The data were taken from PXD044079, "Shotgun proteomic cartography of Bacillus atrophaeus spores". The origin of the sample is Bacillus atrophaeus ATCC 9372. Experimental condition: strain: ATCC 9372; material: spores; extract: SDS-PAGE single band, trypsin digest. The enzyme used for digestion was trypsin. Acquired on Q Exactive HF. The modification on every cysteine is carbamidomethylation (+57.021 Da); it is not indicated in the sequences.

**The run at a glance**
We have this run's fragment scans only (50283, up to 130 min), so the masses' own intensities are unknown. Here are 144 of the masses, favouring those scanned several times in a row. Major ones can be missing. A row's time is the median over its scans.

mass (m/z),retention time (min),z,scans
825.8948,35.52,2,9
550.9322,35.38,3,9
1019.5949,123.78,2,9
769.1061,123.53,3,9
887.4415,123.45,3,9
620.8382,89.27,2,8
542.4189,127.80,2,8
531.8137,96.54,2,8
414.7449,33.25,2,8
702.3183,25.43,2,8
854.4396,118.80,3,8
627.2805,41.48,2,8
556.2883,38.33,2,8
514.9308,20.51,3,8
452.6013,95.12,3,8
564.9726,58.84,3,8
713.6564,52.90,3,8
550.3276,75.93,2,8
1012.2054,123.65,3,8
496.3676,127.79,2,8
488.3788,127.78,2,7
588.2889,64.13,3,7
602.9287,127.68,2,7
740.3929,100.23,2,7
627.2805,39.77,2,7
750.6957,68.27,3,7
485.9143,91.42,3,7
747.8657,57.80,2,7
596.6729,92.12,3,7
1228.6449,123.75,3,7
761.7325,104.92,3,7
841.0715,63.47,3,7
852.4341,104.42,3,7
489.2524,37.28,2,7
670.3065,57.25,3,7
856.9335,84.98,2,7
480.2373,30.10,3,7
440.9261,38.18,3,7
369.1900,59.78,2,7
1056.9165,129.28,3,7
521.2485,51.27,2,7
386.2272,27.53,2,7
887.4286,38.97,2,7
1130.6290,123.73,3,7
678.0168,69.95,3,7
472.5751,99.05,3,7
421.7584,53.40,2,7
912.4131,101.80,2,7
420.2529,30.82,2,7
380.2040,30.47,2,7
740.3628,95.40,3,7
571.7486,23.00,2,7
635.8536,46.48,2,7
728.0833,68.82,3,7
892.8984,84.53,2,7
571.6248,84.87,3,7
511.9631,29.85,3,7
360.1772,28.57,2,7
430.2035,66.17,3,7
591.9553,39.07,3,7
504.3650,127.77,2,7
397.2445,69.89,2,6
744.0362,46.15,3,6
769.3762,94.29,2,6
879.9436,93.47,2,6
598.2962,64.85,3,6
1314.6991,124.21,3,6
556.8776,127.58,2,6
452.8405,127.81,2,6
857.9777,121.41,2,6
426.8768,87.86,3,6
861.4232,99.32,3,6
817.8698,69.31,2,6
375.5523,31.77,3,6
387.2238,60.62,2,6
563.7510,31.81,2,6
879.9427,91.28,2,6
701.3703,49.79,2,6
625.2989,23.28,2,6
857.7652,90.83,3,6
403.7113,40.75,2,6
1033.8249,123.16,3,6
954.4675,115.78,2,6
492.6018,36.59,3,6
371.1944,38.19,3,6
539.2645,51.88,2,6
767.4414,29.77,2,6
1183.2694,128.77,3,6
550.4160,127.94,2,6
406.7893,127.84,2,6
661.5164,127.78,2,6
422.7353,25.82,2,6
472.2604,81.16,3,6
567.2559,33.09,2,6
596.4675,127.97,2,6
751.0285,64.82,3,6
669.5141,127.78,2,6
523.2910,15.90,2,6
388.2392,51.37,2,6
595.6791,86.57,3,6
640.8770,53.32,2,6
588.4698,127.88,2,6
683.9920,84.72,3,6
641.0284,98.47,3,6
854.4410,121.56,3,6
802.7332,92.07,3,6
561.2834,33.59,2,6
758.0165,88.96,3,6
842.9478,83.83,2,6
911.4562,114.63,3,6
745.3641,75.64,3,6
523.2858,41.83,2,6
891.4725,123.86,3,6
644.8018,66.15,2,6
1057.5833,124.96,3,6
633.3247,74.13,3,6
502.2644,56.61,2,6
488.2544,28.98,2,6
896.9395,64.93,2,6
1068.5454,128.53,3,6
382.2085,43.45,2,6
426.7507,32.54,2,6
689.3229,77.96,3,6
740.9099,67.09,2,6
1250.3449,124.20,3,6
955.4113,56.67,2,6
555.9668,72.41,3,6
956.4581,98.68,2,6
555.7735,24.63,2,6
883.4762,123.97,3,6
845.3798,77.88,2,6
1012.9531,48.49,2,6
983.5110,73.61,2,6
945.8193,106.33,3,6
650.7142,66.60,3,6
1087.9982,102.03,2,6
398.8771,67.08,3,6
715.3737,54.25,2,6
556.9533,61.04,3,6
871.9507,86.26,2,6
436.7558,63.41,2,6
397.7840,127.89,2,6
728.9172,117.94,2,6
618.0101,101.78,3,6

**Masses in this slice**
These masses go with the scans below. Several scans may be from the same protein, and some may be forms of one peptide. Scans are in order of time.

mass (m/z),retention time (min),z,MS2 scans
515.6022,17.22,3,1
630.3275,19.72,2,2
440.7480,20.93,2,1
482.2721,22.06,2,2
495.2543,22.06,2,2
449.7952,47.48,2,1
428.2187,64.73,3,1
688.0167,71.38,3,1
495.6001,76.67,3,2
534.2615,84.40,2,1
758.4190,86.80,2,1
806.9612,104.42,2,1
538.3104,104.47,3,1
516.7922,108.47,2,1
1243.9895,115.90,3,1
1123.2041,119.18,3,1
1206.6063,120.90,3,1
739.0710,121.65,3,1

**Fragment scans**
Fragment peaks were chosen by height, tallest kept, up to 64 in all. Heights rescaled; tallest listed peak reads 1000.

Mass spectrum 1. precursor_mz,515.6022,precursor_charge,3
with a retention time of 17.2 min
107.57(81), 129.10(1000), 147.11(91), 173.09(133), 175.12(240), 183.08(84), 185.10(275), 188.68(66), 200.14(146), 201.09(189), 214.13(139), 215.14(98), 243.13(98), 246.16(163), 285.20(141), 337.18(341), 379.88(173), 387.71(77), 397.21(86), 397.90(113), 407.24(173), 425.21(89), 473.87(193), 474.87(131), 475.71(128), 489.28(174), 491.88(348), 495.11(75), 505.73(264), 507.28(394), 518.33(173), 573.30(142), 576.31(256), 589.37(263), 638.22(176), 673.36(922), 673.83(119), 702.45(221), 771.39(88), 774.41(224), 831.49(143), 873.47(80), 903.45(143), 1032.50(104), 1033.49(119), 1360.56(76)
Proposed peptides:
#1 AKAEIEETPSGKER (99%)
Protein: DNA gyrase subunit A (gyrA, A0ABM5M3A3)
Assigned peaks:
175.12	y_1+
489.28	y_4+
576.31	y_5+
673.36	y_6+
337.18	y_6++
774.41	y_7+
387.71	y_7++
903.45	y_8+
1032.50	y_9+
573.30	y_10++
200.14	b_2+
771.39	b_7+
1033.49	y_9+ isotope

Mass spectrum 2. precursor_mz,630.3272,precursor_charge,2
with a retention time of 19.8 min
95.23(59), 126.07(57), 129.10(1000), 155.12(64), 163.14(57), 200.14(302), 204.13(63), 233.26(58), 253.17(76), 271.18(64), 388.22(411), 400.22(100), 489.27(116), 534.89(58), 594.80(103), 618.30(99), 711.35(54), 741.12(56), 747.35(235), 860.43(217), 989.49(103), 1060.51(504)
Against scan 1, the neutral mass is about 285.14 Da lighter. The peaks in common include that scan's b_2+. Shifted by that mass: that scan's y_4+ to 204.13 (y_2+ here), y_6+ to 388.22 (y_4+ here), y_7+ to 489.27 (y_5+ here), y_8+ to 618.30 (y_6+ here), y_9+ to 747.35 (y_7+ here).
Proposed peptides:
#1 AKAEIEETPSGK (99%)
Protein: DNA gyrase subunit A (gyrA, A0ABM5M3A3)
Assigned peaks:
204.13	y_2+
388.22	y_4+
489.27	y_5+
618.30	y_6+
747.35	y_7+
860.43	y_8+
989.49	y_9+
1060.51	y_10+
594.80	y_11++
200.14	b_2+
271.18	b_3+
400.22	b_4+
129.10	y_1-H2O+
253.17	b_3-H2O+

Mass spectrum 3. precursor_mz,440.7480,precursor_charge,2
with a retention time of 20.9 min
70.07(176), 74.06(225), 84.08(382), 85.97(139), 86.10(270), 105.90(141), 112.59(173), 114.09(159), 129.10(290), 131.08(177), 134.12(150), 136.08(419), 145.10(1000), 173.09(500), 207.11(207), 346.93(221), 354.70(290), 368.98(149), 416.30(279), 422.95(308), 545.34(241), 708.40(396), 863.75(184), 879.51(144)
Proposed peptides:
#1 TAYELRK (98%)
Protein: DNA gyrase subunit A (gyrA, A0ABM5M3A3)
Assigned peaks:
416.30	y_3+
545.34	y_4+
708.40	y_5+
354.70	y_5++
173.09	b_2+
129.10	y_1-H2O+
74.06	a_1+
145.10	a_2+
84.08	K-NH3 immonium
86.10	L/I immonium
136.08	Y immonium

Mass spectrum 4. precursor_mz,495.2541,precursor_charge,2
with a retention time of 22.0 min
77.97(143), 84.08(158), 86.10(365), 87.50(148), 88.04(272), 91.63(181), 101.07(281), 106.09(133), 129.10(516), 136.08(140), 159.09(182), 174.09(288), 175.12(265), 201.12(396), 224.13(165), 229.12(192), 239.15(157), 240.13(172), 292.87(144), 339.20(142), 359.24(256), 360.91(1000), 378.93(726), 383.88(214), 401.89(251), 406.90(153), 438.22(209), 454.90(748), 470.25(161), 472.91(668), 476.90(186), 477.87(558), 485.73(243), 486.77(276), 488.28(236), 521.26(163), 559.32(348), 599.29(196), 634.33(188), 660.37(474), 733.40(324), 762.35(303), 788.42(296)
Proposed peptides:
#1 NSQTAEIAR (99%)
Protein: DNA gyrase subunit A (gyrA, A0ABM5M3A3)
Assigned peaks:
175.12	y_1+
359.24	y_3+
488.28	y_4+
559.32	y_5+
660.37	y_6+
788.42	y_7+
174.09	a_2+
86.10	L/I immonium
101.07	Q immonium

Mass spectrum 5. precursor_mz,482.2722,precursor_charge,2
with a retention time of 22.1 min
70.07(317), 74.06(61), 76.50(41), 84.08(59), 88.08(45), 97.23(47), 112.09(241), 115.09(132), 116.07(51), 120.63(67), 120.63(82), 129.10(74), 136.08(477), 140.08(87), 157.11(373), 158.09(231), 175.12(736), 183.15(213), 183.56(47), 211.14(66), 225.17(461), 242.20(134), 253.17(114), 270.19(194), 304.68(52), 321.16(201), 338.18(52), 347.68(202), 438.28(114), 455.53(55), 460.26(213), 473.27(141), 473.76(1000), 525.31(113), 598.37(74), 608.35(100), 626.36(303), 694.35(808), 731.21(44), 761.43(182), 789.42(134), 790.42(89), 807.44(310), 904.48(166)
Proposed peptides:
#1 RLPASTYR (99%)
Protein: DNA gyrase subunit A (gyrA, A0ABM5M3A3)
Assigned peaks:
175.12	y_1+
338.18	y_2+
694.35	y_6+
347.68	y_6++
807.44	y_7+
270.19	b_2+
438.28	b_4+
525.31	b_5+
626.36	b_6+
789.42	b_7+
157.11	y_1-H2O+
158.09	y_1-NH3+
321.16	y_2-NH3+
790.42	y_7-NH3+
253.17	b_2-NH3+
608.35	b_6-H2O+
304.68	b_6-H2O++
242.20	a_2+
761.43	a_7+
473.27	precursor-H2O++
473.76	precursor-NH3++
183.15	internal-LP-CO
211.14	internal-LP
70.07	P immonium
74.06	T immonium
112.09	R-NH3 immonium
136.08	Y immonium

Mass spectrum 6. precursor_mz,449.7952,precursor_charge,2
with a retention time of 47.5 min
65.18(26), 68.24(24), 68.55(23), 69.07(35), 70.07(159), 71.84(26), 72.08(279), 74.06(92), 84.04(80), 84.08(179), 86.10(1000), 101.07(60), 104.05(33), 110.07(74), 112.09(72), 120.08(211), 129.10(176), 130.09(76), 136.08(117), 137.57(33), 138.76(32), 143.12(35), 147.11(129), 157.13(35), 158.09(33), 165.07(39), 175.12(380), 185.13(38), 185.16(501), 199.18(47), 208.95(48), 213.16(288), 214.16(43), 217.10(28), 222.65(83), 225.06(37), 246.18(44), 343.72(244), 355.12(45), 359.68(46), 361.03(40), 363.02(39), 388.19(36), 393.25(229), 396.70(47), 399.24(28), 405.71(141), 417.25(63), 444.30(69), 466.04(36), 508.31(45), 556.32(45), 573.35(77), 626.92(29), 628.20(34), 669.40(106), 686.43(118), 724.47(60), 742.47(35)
Proposed peptides:
#1 IVIEIRR (99%)
Protein: DNA gyrase subunit A (gyrA, A0ABM5M3A3)
Assigned peaks:
175.12	y_1+
444.30	y_3+
573.35	y_4+
686.43	y_5+
343.72	y_5++
393.25	y_6++
213.16	b_2+
724.47	b_6+
158.09	y_1-NH3+
556.32	y_4-NH3+
669.40	y_5-NH3+
185.16	a_2+
72.08	V immonium
84.04	E-H2O immonium
86.10	L/I immonium
112.09	R-NH3 immonium
214.16	b_2+ isotope

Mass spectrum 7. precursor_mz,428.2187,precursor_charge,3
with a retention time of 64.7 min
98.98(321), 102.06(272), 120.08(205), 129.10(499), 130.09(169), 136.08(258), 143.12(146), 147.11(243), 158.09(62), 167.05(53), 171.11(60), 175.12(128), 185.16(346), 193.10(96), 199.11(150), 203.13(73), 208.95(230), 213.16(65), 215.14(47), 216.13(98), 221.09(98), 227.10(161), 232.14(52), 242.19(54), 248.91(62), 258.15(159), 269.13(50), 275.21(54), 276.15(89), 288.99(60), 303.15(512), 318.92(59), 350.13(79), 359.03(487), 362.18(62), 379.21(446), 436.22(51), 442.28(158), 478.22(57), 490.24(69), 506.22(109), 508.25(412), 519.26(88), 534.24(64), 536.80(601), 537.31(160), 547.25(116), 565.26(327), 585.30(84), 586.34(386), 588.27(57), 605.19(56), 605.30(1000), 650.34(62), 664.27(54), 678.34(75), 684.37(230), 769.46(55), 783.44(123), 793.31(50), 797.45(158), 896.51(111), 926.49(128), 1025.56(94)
Proposed peptides:
#1 SKGYEIPEFGR (99%)
Protein: DNA gyrase subunit A (gyrA, A0ABM5M3A3)
Assigned peaks:
175.12	y_1+
232.14	y_2+
379.21	y_3+
508.25	y_4+
605.30	y_5+
303.15	y_5++
216.13	b_2+
436.22	b_4+
565.26	b_5+
678.34	b_6+
158.09	y_1-NH3+
362.18	y_3-NH3+
490.24	y_4-H2O+
588.27	y_5-NH3+
199.11	b_2-NH3+
547.25	b_5-H2O+
650.34	a_6+
350.13	internal-GYE
478.22	internal-KGYE
102.06	E immonium
120.08	F immonium
136.08	Y immonium

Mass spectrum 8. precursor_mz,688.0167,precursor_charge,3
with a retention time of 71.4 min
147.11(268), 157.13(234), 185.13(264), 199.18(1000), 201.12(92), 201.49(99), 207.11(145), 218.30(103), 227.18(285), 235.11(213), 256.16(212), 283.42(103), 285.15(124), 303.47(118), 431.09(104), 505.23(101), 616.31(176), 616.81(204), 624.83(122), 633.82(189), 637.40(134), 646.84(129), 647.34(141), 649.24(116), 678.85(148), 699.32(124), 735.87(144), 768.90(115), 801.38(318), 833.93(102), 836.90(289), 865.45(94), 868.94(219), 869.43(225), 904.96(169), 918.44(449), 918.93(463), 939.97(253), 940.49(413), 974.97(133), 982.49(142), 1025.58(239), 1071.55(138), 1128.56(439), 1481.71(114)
Proposed peptides:
#1 ILYAMNDLGMTSDKAYKK (99%)
Protein: DNA gyrase subunit A (gyrA, A0ABM5M3A3)
Assigned peaks:
147.11	y_1+
637.40	y_5+
1071.55	y_9+
1128.56	y_10+
678.85	y_12++
735.87	y_13++
801.38	y_14++
836.90	y_15++
918.44	y_16++
974.97	y_17++
227.18	b_2+
199.18	a_2+

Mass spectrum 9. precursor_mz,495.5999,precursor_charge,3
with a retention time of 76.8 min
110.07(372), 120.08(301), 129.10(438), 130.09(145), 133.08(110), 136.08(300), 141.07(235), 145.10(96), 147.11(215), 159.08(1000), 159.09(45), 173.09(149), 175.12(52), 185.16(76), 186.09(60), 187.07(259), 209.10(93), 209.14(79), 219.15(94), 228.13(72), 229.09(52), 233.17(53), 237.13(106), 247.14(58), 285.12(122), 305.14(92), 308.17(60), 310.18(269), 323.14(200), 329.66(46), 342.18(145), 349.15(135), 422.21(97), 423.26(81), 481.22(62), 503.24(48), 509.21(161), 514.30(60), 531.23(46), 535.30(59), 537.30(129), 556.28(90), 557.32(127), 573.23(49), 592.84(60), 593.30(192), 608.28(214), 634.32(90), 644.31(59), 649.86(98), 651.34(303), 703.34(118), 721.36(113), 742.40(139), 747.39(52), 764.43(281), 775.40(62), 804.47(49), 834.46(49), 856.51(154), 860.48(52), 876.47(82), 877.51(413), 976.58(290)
Proposed peptides:
#1 DANAHVILNNLYK (99%)
Protein: DNA gyrase subunit A (gyrA, A0ABM5M3A3)
Assigned peaks:
147.11	y_1+
310.18	y_2+
423.26	y_3+
537.30	y_4+
651.34	y_5+
764.43	y_6+
877.51	y_7+
976.58	y_8+
557.32	y_9++
592.84	y_10++
649.86	y_11++
187.07	b_2+
509.21	b_5+
608.28	b_6+
721.36	b_7+
129.10	y_1-H2O+
130.09	y_1-NH3+
634.32	y_5-NH3+
860.48	y_7-NH3+
159.08	a_2+
481.22	a_5+
186.09	internal-AN
209.10	internal-AH
209.14	internal-HV-CO
228.13	internal-LN
229.09	internal-NN
237.13	internal-HV
308.17	internal-AHV
323.14	internal-NAH
342.18	internal-LNN
422.21	internal-NAHV
110.07	H immonium
136.08	Y immonium

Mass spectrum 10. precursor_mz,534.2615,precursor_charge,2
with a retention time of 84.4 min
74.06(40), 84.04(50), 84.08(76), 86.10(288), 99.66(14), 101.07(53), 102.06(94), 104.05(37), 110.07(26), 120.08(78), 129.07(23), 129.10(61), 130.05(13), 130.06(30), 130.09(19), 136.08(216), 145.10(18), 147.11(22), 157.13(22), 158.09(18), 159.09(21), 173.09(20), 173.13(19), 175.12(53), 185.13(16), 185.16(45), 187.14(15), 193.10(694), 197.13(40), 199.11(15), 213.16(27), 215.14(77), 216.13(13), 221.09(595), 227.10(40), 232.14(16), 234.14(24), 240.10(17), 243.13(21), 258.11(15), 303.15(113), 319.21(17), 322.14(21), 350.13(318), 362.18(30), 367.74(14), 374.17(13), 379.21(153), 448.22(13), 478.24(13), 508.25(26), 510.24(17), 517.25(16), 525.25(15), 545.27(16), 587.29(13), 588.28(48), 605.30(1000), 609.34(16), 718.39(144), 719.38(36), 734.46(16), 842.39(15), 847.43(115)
Against scan 7, the neutral mass is about 215.13 Da lighter. The peaks in common include scan 7's y_1+, y_2+, y_3+, y_4+, y_5+ and y_5++. Moved by the same mass: scan 7's b_4+ to 221.09 (b_2+ here), b_5+ to 350.13 (b_3+ here).
Proposed peptides:
#1 GYEIPEFGR (99%)
Protein: DNA gyrase subunit A (gyrA, A0ABM5M3A3)
Assigned peaks:
175.12	y_1+
232.14	y_2+
379.21	y_3+
508.25	y_4+
605.30	y_5+
303.15	y_5++
718.39	y_6+
847.43	y_7+
221.09	b_2+
350.13	b_3+
158.09	y_1-NH3+
362.18	y_3-NH3+
588.28	y_5-NH3+
193.10	a_2+
322.14	a_3+
525.25	precursor-H2O++
199.11	internal-PE-CO
215.14	internal-EI-CO
227.10	internal-PE
243.13	internal-EI
374.17	internal-PEF
84.04	E-H2O immonium
86.10	L/I immonium
102.06	E immonium
120.08	F immonium
136.08	Y immonium

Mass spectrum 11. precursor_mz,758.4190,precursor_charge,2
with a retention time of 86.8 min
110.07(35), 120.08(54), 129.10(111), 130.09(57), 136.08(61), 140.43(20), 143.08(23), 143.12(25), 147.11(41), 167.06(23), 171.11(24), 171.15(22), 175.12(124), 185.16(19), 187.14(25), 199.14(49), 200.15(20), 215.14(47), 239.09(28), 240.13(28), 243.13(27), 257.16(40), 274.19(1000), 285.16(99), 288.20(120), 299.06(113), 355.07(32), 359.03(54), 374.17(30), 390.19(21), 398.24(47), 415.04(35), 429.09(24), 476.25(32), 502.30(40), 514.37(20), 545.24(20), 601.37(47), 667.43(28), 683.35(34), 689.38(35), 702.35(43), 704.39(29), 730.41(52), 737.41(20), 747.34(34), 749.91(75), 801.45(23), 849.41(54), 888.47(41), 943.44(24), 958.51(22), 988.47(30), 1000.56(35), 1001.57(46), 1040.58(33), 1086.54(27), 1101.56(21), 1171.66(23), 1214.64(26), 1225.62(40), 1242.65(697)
Proposed peptides:
#1 NGLLIRFPESDVR (99%)
Protein: DNA gyrase subunit A (gyrA, A0ABM5M3A3)
Assigned peaks:
175.12	y_1+
274.19	y_2+
476.25	y_4+
702.35	y_6+
849.41	y_7+
285.16	b_3+
398.24	b_4+
667.43	b_6+
1040.58	b_9+
1242.65	b_11+
1101.56	y_9-NH3+
1225.62	b_11-NH3+
257.16	a_3+
749.91	precursor-NH3++
143.12	internal-GL-CO
171.11	internal-GL
120.08	F immonium

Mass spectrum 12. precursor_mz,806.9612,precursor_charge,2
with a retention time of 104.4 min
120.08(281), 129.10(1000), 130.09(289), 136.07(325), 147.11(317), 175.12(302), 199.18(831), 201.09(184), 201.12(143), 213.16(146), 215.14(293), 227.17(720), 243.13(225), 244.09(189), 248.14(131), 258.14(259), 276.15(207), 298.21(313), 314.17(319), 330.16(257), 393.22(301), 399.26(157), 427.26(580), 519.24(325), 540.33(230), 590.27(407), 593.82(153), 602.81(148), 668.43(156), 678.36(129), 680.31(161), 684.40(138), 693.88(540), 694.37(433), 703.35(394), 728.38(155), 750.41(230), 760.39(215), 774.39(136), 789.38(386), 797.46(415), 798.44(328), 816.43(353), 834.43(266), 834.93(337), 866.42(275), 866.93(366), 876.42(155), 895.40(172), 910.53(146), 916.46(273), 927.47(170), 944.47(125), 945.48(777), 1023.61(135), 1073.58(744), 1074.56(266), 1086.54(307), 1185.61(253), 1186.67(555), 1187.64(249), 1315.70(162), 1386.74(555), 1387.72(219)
Proposed peptides:
#1 LIAELKEILANEEK (99%)
Protein: DNA gyrase subunit A (gyrA, A0ABM5M3A3)
Assigned peaks:
147.11	y_1+
276.15	y_2+
519.24	y_4+
590.27	y_5+
703.35	y_6+
816.43	y_7+
945.48	y_8+
1073.58	y_9+
1186.67	y_10+
593.82	y_10++
1315.70	y_11+
1386.74	y_12+
693.88	y_12++
750.41	y_13++
227.17	b_2+
298.21	b_3+
427.26	b_4+
540.33	b_5+
668.43	b_6+
797.46	b_7+
129.10	y_1-H2O+
130.09	y_1-NH3+
258.14	y_2-H2O+
927.47	y_8-H2O+
199.18	a_2+
399.26	a_4+
798.44	precursor-NH3++
201.09	internal-AE
215.14	internal-EL-CO
243.13	internal-EL
244.09	internal-NE
314.17	internal-IAE

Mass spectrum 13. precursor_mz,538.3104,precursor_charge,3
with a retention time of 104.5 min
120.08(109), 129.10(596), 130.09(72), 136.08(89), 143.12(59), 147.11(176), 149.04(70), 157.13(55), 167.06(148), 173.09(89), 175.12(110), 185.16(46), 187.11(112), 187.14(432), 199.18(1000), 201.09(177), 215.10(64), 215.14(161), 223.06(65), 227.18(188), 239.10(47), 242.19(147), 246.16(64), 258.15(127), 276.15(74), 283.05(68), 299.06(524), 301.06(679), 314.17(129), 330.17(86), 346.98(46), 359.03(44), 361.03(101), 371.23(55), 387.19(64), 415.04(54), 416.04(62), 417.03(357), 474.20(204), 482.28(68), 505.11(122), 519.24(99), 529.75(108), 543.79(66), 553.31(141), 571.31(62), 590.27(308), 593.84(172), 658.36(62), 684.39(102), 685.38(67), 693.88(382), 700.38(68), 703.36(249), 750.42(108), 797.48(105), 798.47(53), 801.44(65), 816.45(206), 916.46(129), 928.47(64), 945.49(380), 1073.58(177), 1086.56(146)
Same neutral mass as scan 12, at another charge and at about the same time. Shared peaks include scan 12's y_4+, y_5+, y_6+, y_7+, y_8+, y_9+, y_12++ and y_13++.
Proposed peptides:
#1 LIAELKEILANEEK (99%)
Protein: DNA gyrase subunit A (gyrA, A0ABM5M3A3)
Assigned peaks:
147.11	y_1+
276.15	y_2+
519.24	y_4+
590.27	y_5+
703.36	y_6+
816.45	y_7+
945.49	y_8+
1073.58	y_9+
593.84	y_10++
658.36	y_11++
693.88	y_12++
750.42	y_13++
227.18	b_2+
797.48	b_7+
129.10	y_1-H2O+
130.09	y_1-NH3+
258.15	y_2-H2O+
387.19	y_3-H2O+
928.47	y_8-NH3+
199.18	a_2+
314.17	internal-IAE
371.23	internal-ELK
Likely co-fragmented peptide: TLDVVGLDTFAHVAR (3+), giving y_1+ 175.12, b_2+ 215.14, y_2+ 246.16, b_3+ 330.17, y_4+ 482.28, y_6+ 700.38, y_7+ 801.44, y_8+ 916.46

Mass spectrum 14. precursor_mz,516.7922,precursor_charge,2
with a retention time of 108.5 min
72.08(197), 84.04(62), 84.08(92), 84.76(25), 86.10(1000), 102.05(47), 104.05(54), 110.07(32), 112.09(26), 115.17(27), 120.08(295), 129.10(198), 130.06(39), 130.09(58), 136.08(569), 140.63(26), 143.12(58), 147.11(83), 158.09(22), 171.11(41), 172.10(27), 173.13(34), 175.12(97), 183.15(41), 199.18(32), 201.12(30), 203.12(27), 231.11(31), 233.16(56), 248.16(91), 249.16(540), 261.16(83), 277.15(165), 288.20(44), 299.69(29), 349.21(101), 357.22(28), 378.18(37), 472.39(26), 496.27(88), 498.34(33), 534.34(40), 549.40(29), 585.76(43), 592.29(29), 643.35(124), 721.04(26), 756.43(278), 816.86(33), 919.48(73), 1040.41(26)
Proposed peptides:
#1 LYLFFTTK (99%)
Protein: DNA gyrase subunit A (gyrA, A0ABM5M3A3)
Assigned peaks:
147.11	y_1+
248.16	y_2+
349.21	y_3+
496.27	y_4+
643.35	y_5+
756.43	y_6+
919.48	y_7+
277.15	b_2+
129.10	y_1-H2O+
130.09	y_1-NH3+
249.16	a_2+
233.16	internal-LF-CO
261.16	internal-LF
84.08	K-NH3 immonium
86.10	L/I immonium
120.08	F immonium
136.08	Y immonium

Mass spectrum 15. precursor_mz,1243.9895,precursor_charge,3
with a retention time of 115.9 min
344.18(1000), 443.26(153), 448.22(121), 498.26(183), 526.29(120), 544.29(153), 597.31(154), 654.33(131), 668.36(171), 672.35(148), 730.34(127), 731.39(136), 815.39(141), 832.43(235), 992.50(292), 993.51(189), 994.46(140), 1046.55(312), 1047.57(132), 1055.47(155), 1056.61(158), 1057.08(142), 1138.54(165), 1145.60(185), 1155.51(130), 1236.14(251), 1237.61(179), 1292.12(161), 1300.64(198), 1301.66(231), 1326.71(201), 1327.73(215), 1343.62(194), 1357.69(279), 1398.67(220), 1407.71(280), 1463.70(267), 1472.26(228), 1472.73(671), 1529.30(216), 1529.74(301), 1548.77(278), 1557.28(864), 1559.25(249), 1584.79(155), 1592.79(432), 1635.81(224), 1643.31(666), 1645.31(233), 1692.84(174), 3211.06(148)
Proposed peptides:
#1 TEIVTAGLETIEDEDLIERENIVVTLTHNGYIK selected as M+2 (90%)
Protein: DNA gyrase subunit A (gyrA, A0ABM5M3A3)
Assigned peaks:
731.39	y_6+
832.43	y_7+
1046.55	y_9+
1056.61	y_18++
1236.14	y_21++
1300.64	y_22++
1407.71	y_24++
1472.26	y_25++
1557.28	y_27++
1592.79	y_28++
1643.31	y_29++
1692.84	y_30++
344.18	b_3+
443.26	b_4+
544.29	b_5+
672.35	b_7+
1292.12	b_23++
815.39	y_7-NH3+
1047.57	y_18-H2O++
1463.70	y_25-NH3++
1548.77	y_27-NH3++
526.29	b_5-H2O+
597.31	b_6-H2O+
654.33	b_7-H2O+
1237.61	precursor-NH3+++
448.22	internal-NGYI

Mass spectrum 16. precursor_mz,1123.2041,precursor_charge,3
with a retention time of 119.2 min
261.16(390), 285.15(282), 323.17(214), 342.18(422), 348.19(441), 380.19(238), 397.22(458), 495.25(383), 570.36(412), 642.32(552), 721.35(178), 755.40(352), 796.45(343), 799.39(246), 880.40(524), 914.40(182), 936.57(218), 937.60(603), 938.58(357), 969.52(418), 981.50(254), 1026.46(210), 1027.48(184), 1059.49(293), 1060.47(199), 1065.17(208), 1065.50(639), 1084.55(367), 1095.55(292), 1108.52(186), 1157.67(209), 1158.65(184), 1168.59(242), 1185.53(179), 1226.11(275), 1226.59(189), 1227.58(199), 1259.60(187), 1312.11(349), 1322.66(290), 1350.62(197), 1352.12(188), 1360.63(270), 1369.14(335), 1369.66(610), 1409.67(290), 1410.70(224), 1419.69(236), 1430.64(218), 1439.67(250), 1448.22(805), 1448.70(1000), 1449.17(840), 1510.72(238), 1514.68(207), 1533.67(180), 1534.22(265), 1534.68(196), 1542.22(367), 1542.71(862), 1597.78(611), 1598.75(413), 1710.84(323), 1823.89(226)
Proposed peptides:
#1 GVQGMGTNGDDFVEHLISTSTHDTILFFSNK (99%)
Protein: DNA gyrase subunit A (gyrA, A0ABM5M3A3)
Assigned peaks:
261.16	y_2+
348.19	y_3+
495.25	y_4+
642.32	y_5+
755.40	y_6+
969.52	y_8+
1084.55	y_9+
1322.66	y_11+
1409.67	y_12+
1597.78	y_14+
799.39	y_14++
1710.84	y_15+
1168.59	y_20++
1226.11	y_21++
1312.11	y_23++
1369.14	y_24++
1419.69	y_25++
1542.22	y_28++
285.15	b_3+
342.18	b_4+
1510.72	b_28++
1360.63	y_24-NH3++
1410.70	y_25-H2O++
1439.67	y_26-NH3++
1533.67	y_28-NH3++
1065.50	b_21-NH3++
380.19	internal-EHL

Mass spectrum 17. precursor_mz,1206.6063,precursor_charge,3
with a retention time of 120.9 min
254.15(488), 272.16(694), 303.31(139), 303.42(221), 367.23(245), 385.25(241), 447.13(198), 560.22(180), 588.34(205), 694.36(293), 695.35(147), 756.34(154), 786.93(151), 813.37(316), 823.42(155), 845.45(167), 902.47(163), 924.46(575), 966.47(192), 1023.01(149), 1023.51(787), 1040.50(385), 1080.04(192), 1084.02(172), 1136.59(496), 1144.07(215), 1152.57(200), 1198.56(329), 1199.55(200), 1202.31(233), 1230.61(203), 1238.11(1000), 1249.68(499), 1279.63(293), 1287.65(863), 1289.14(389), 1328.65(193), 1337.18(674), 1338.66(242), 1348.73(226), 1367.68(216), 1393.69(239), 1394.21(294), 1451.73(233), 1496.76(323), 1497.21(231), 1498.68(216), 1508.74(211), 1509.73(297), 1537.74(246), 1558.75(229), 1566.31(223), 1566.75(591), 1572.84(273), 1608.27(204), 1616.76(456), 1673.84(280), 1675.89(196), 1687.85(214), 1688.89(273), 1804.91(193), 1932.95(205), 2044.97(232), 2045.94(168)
Proposed peptides:
#1 GITLTDDDIVVGMEILEDDSHVLIVTENGYGKR selected as M+1 (99%)
Protein: DNA gyrase subunit A (gyrA, A0ABM5M3A3)
Assigned peaks:
694.36	y_6+
823.42	y_7+
924.46	y_8+
1023.51	y_9+
1136.59	y_10+
1249.68	y_11+
1348.73	y_12+
1572.84	y_14+
786.93	y_14++
1687.85	y_15+
966.47	y_17++
1023.01	y_18++
1144.07	y_20++
1238.11	y_22++
1287.65	y_23++
1337.18	y_24++
1508.74	y_27++
1616.76	y_29++
272.16	b_3+
385.25	b_4+
2044.97	b_19+
1328.65	y_24-NH3++
1608.27	y_29-NH3++
254.15	b_3-H2O+
367.23	b_4-H2O+
813.37	b_8-H2O+

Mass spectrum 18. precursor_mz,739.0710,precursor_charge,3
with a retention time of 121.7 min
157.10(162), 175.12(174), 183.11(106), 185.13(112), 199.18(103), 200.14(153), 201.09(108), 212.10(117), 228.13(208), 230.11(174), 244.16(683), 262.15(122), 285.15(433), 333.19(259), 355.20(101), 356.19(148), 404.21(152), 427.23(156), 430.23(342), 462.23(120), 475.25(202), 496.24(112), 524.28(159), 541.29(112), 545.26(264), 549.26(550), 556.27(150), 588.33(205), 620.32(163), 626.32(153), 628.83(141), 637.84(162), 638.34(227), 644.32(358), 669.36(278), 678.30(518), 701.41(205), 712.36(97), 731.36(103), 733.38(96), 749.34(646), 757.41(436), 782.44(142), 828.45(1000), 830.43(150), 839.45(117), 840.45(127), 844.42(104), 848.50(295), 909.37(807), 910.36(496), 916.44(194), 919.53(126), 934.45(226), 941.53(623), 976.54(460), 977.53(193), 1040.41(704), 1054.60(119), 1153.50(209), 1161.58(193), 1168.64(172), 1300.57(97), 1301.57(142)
Proposed peptides:
#1 QTALQTSFGINLLALVDGEPK (99%)
Protein: DNA gyrase subunit A (gyrA, A0ABM5M3A3)
Assigned peaks:
244.16	y_2+
430.23	y_4+
545.26	y_5+
644.32	y_6+
757.41	y_7+
828.45	y_8+
941.53	y_9+
1054.60	y_10+
1168.64	y_11+
230.11	b_2+
934.45	b_9+
1161.58	b_11+
355.20	y_3-H2O+
212.10	b_2-H2O+
524.28	b_5-H2O+
626.32	b_6-NH3+
712.36	b_7-H2O+
916.44	b_9-H2O+
733.38	precursor-NH3+++
285.15	internal-GIN

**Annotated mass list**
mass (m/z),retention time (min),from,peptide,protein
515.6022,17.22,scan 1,AKAEIEETPSGKER,gyrA
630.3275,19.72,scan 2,AKAEIEETPSGK,gyrA
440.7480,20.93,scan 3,TAYELRK,gyrA
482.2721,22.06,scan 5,RLPASTYR,gyrA
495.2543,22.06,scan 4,NSQTAEIAR,gyrA
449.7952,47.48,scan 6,IVIEIRR,gyrA
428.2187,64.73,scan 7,SKGYEIPEFGR,gyrA
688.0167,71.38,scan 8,ILYAMNDLGMTSDKAYKK,gyrA
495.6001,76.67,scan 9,DANAHVILNNLYK,gyrA
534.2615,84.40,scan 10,GYEIPEFGR,gyrA
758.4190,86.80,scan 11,NGLLIRFPESDVR,gyrA
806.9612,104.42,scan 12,LIAELKEILANEEK,gyrA
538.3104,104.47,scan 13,LIAELKEILANEEK,gyrA
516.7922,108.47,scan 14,LYLFFTTK,gyrA
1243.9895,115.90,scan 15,TEIVTAGLETIEDEDLIERENIVVTLTHNGYIK selected as M+2,gyrA
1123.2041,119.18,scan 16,GVQGMGTNGDDFVEHLISTSTHDTILFFSNK,gyrA
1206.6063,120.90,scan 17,GITLTDDDIVVGMEILEDDSHVLIVTENGYGKR selected as M+1,gyrA
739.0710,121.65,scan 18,QTALQTSFGINLLALVDGEPK,gyrA

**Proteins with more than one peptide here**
- Scans 1, 2, 3, 4, 5, 6, 7, 8, 9, 10, 11, 12, 13, 14, 15, 16, 17 and 18: 17 peptides of DNA gyrase subunit A (gyrA, A0ABM5M3A3). These scans cover residues 49-66, 245-258, 303-343, 366-372, 399-407, 450-463, 485-525, 533-563, 569-579, 611-618, 667-679 and 690-722 of its 821 residues.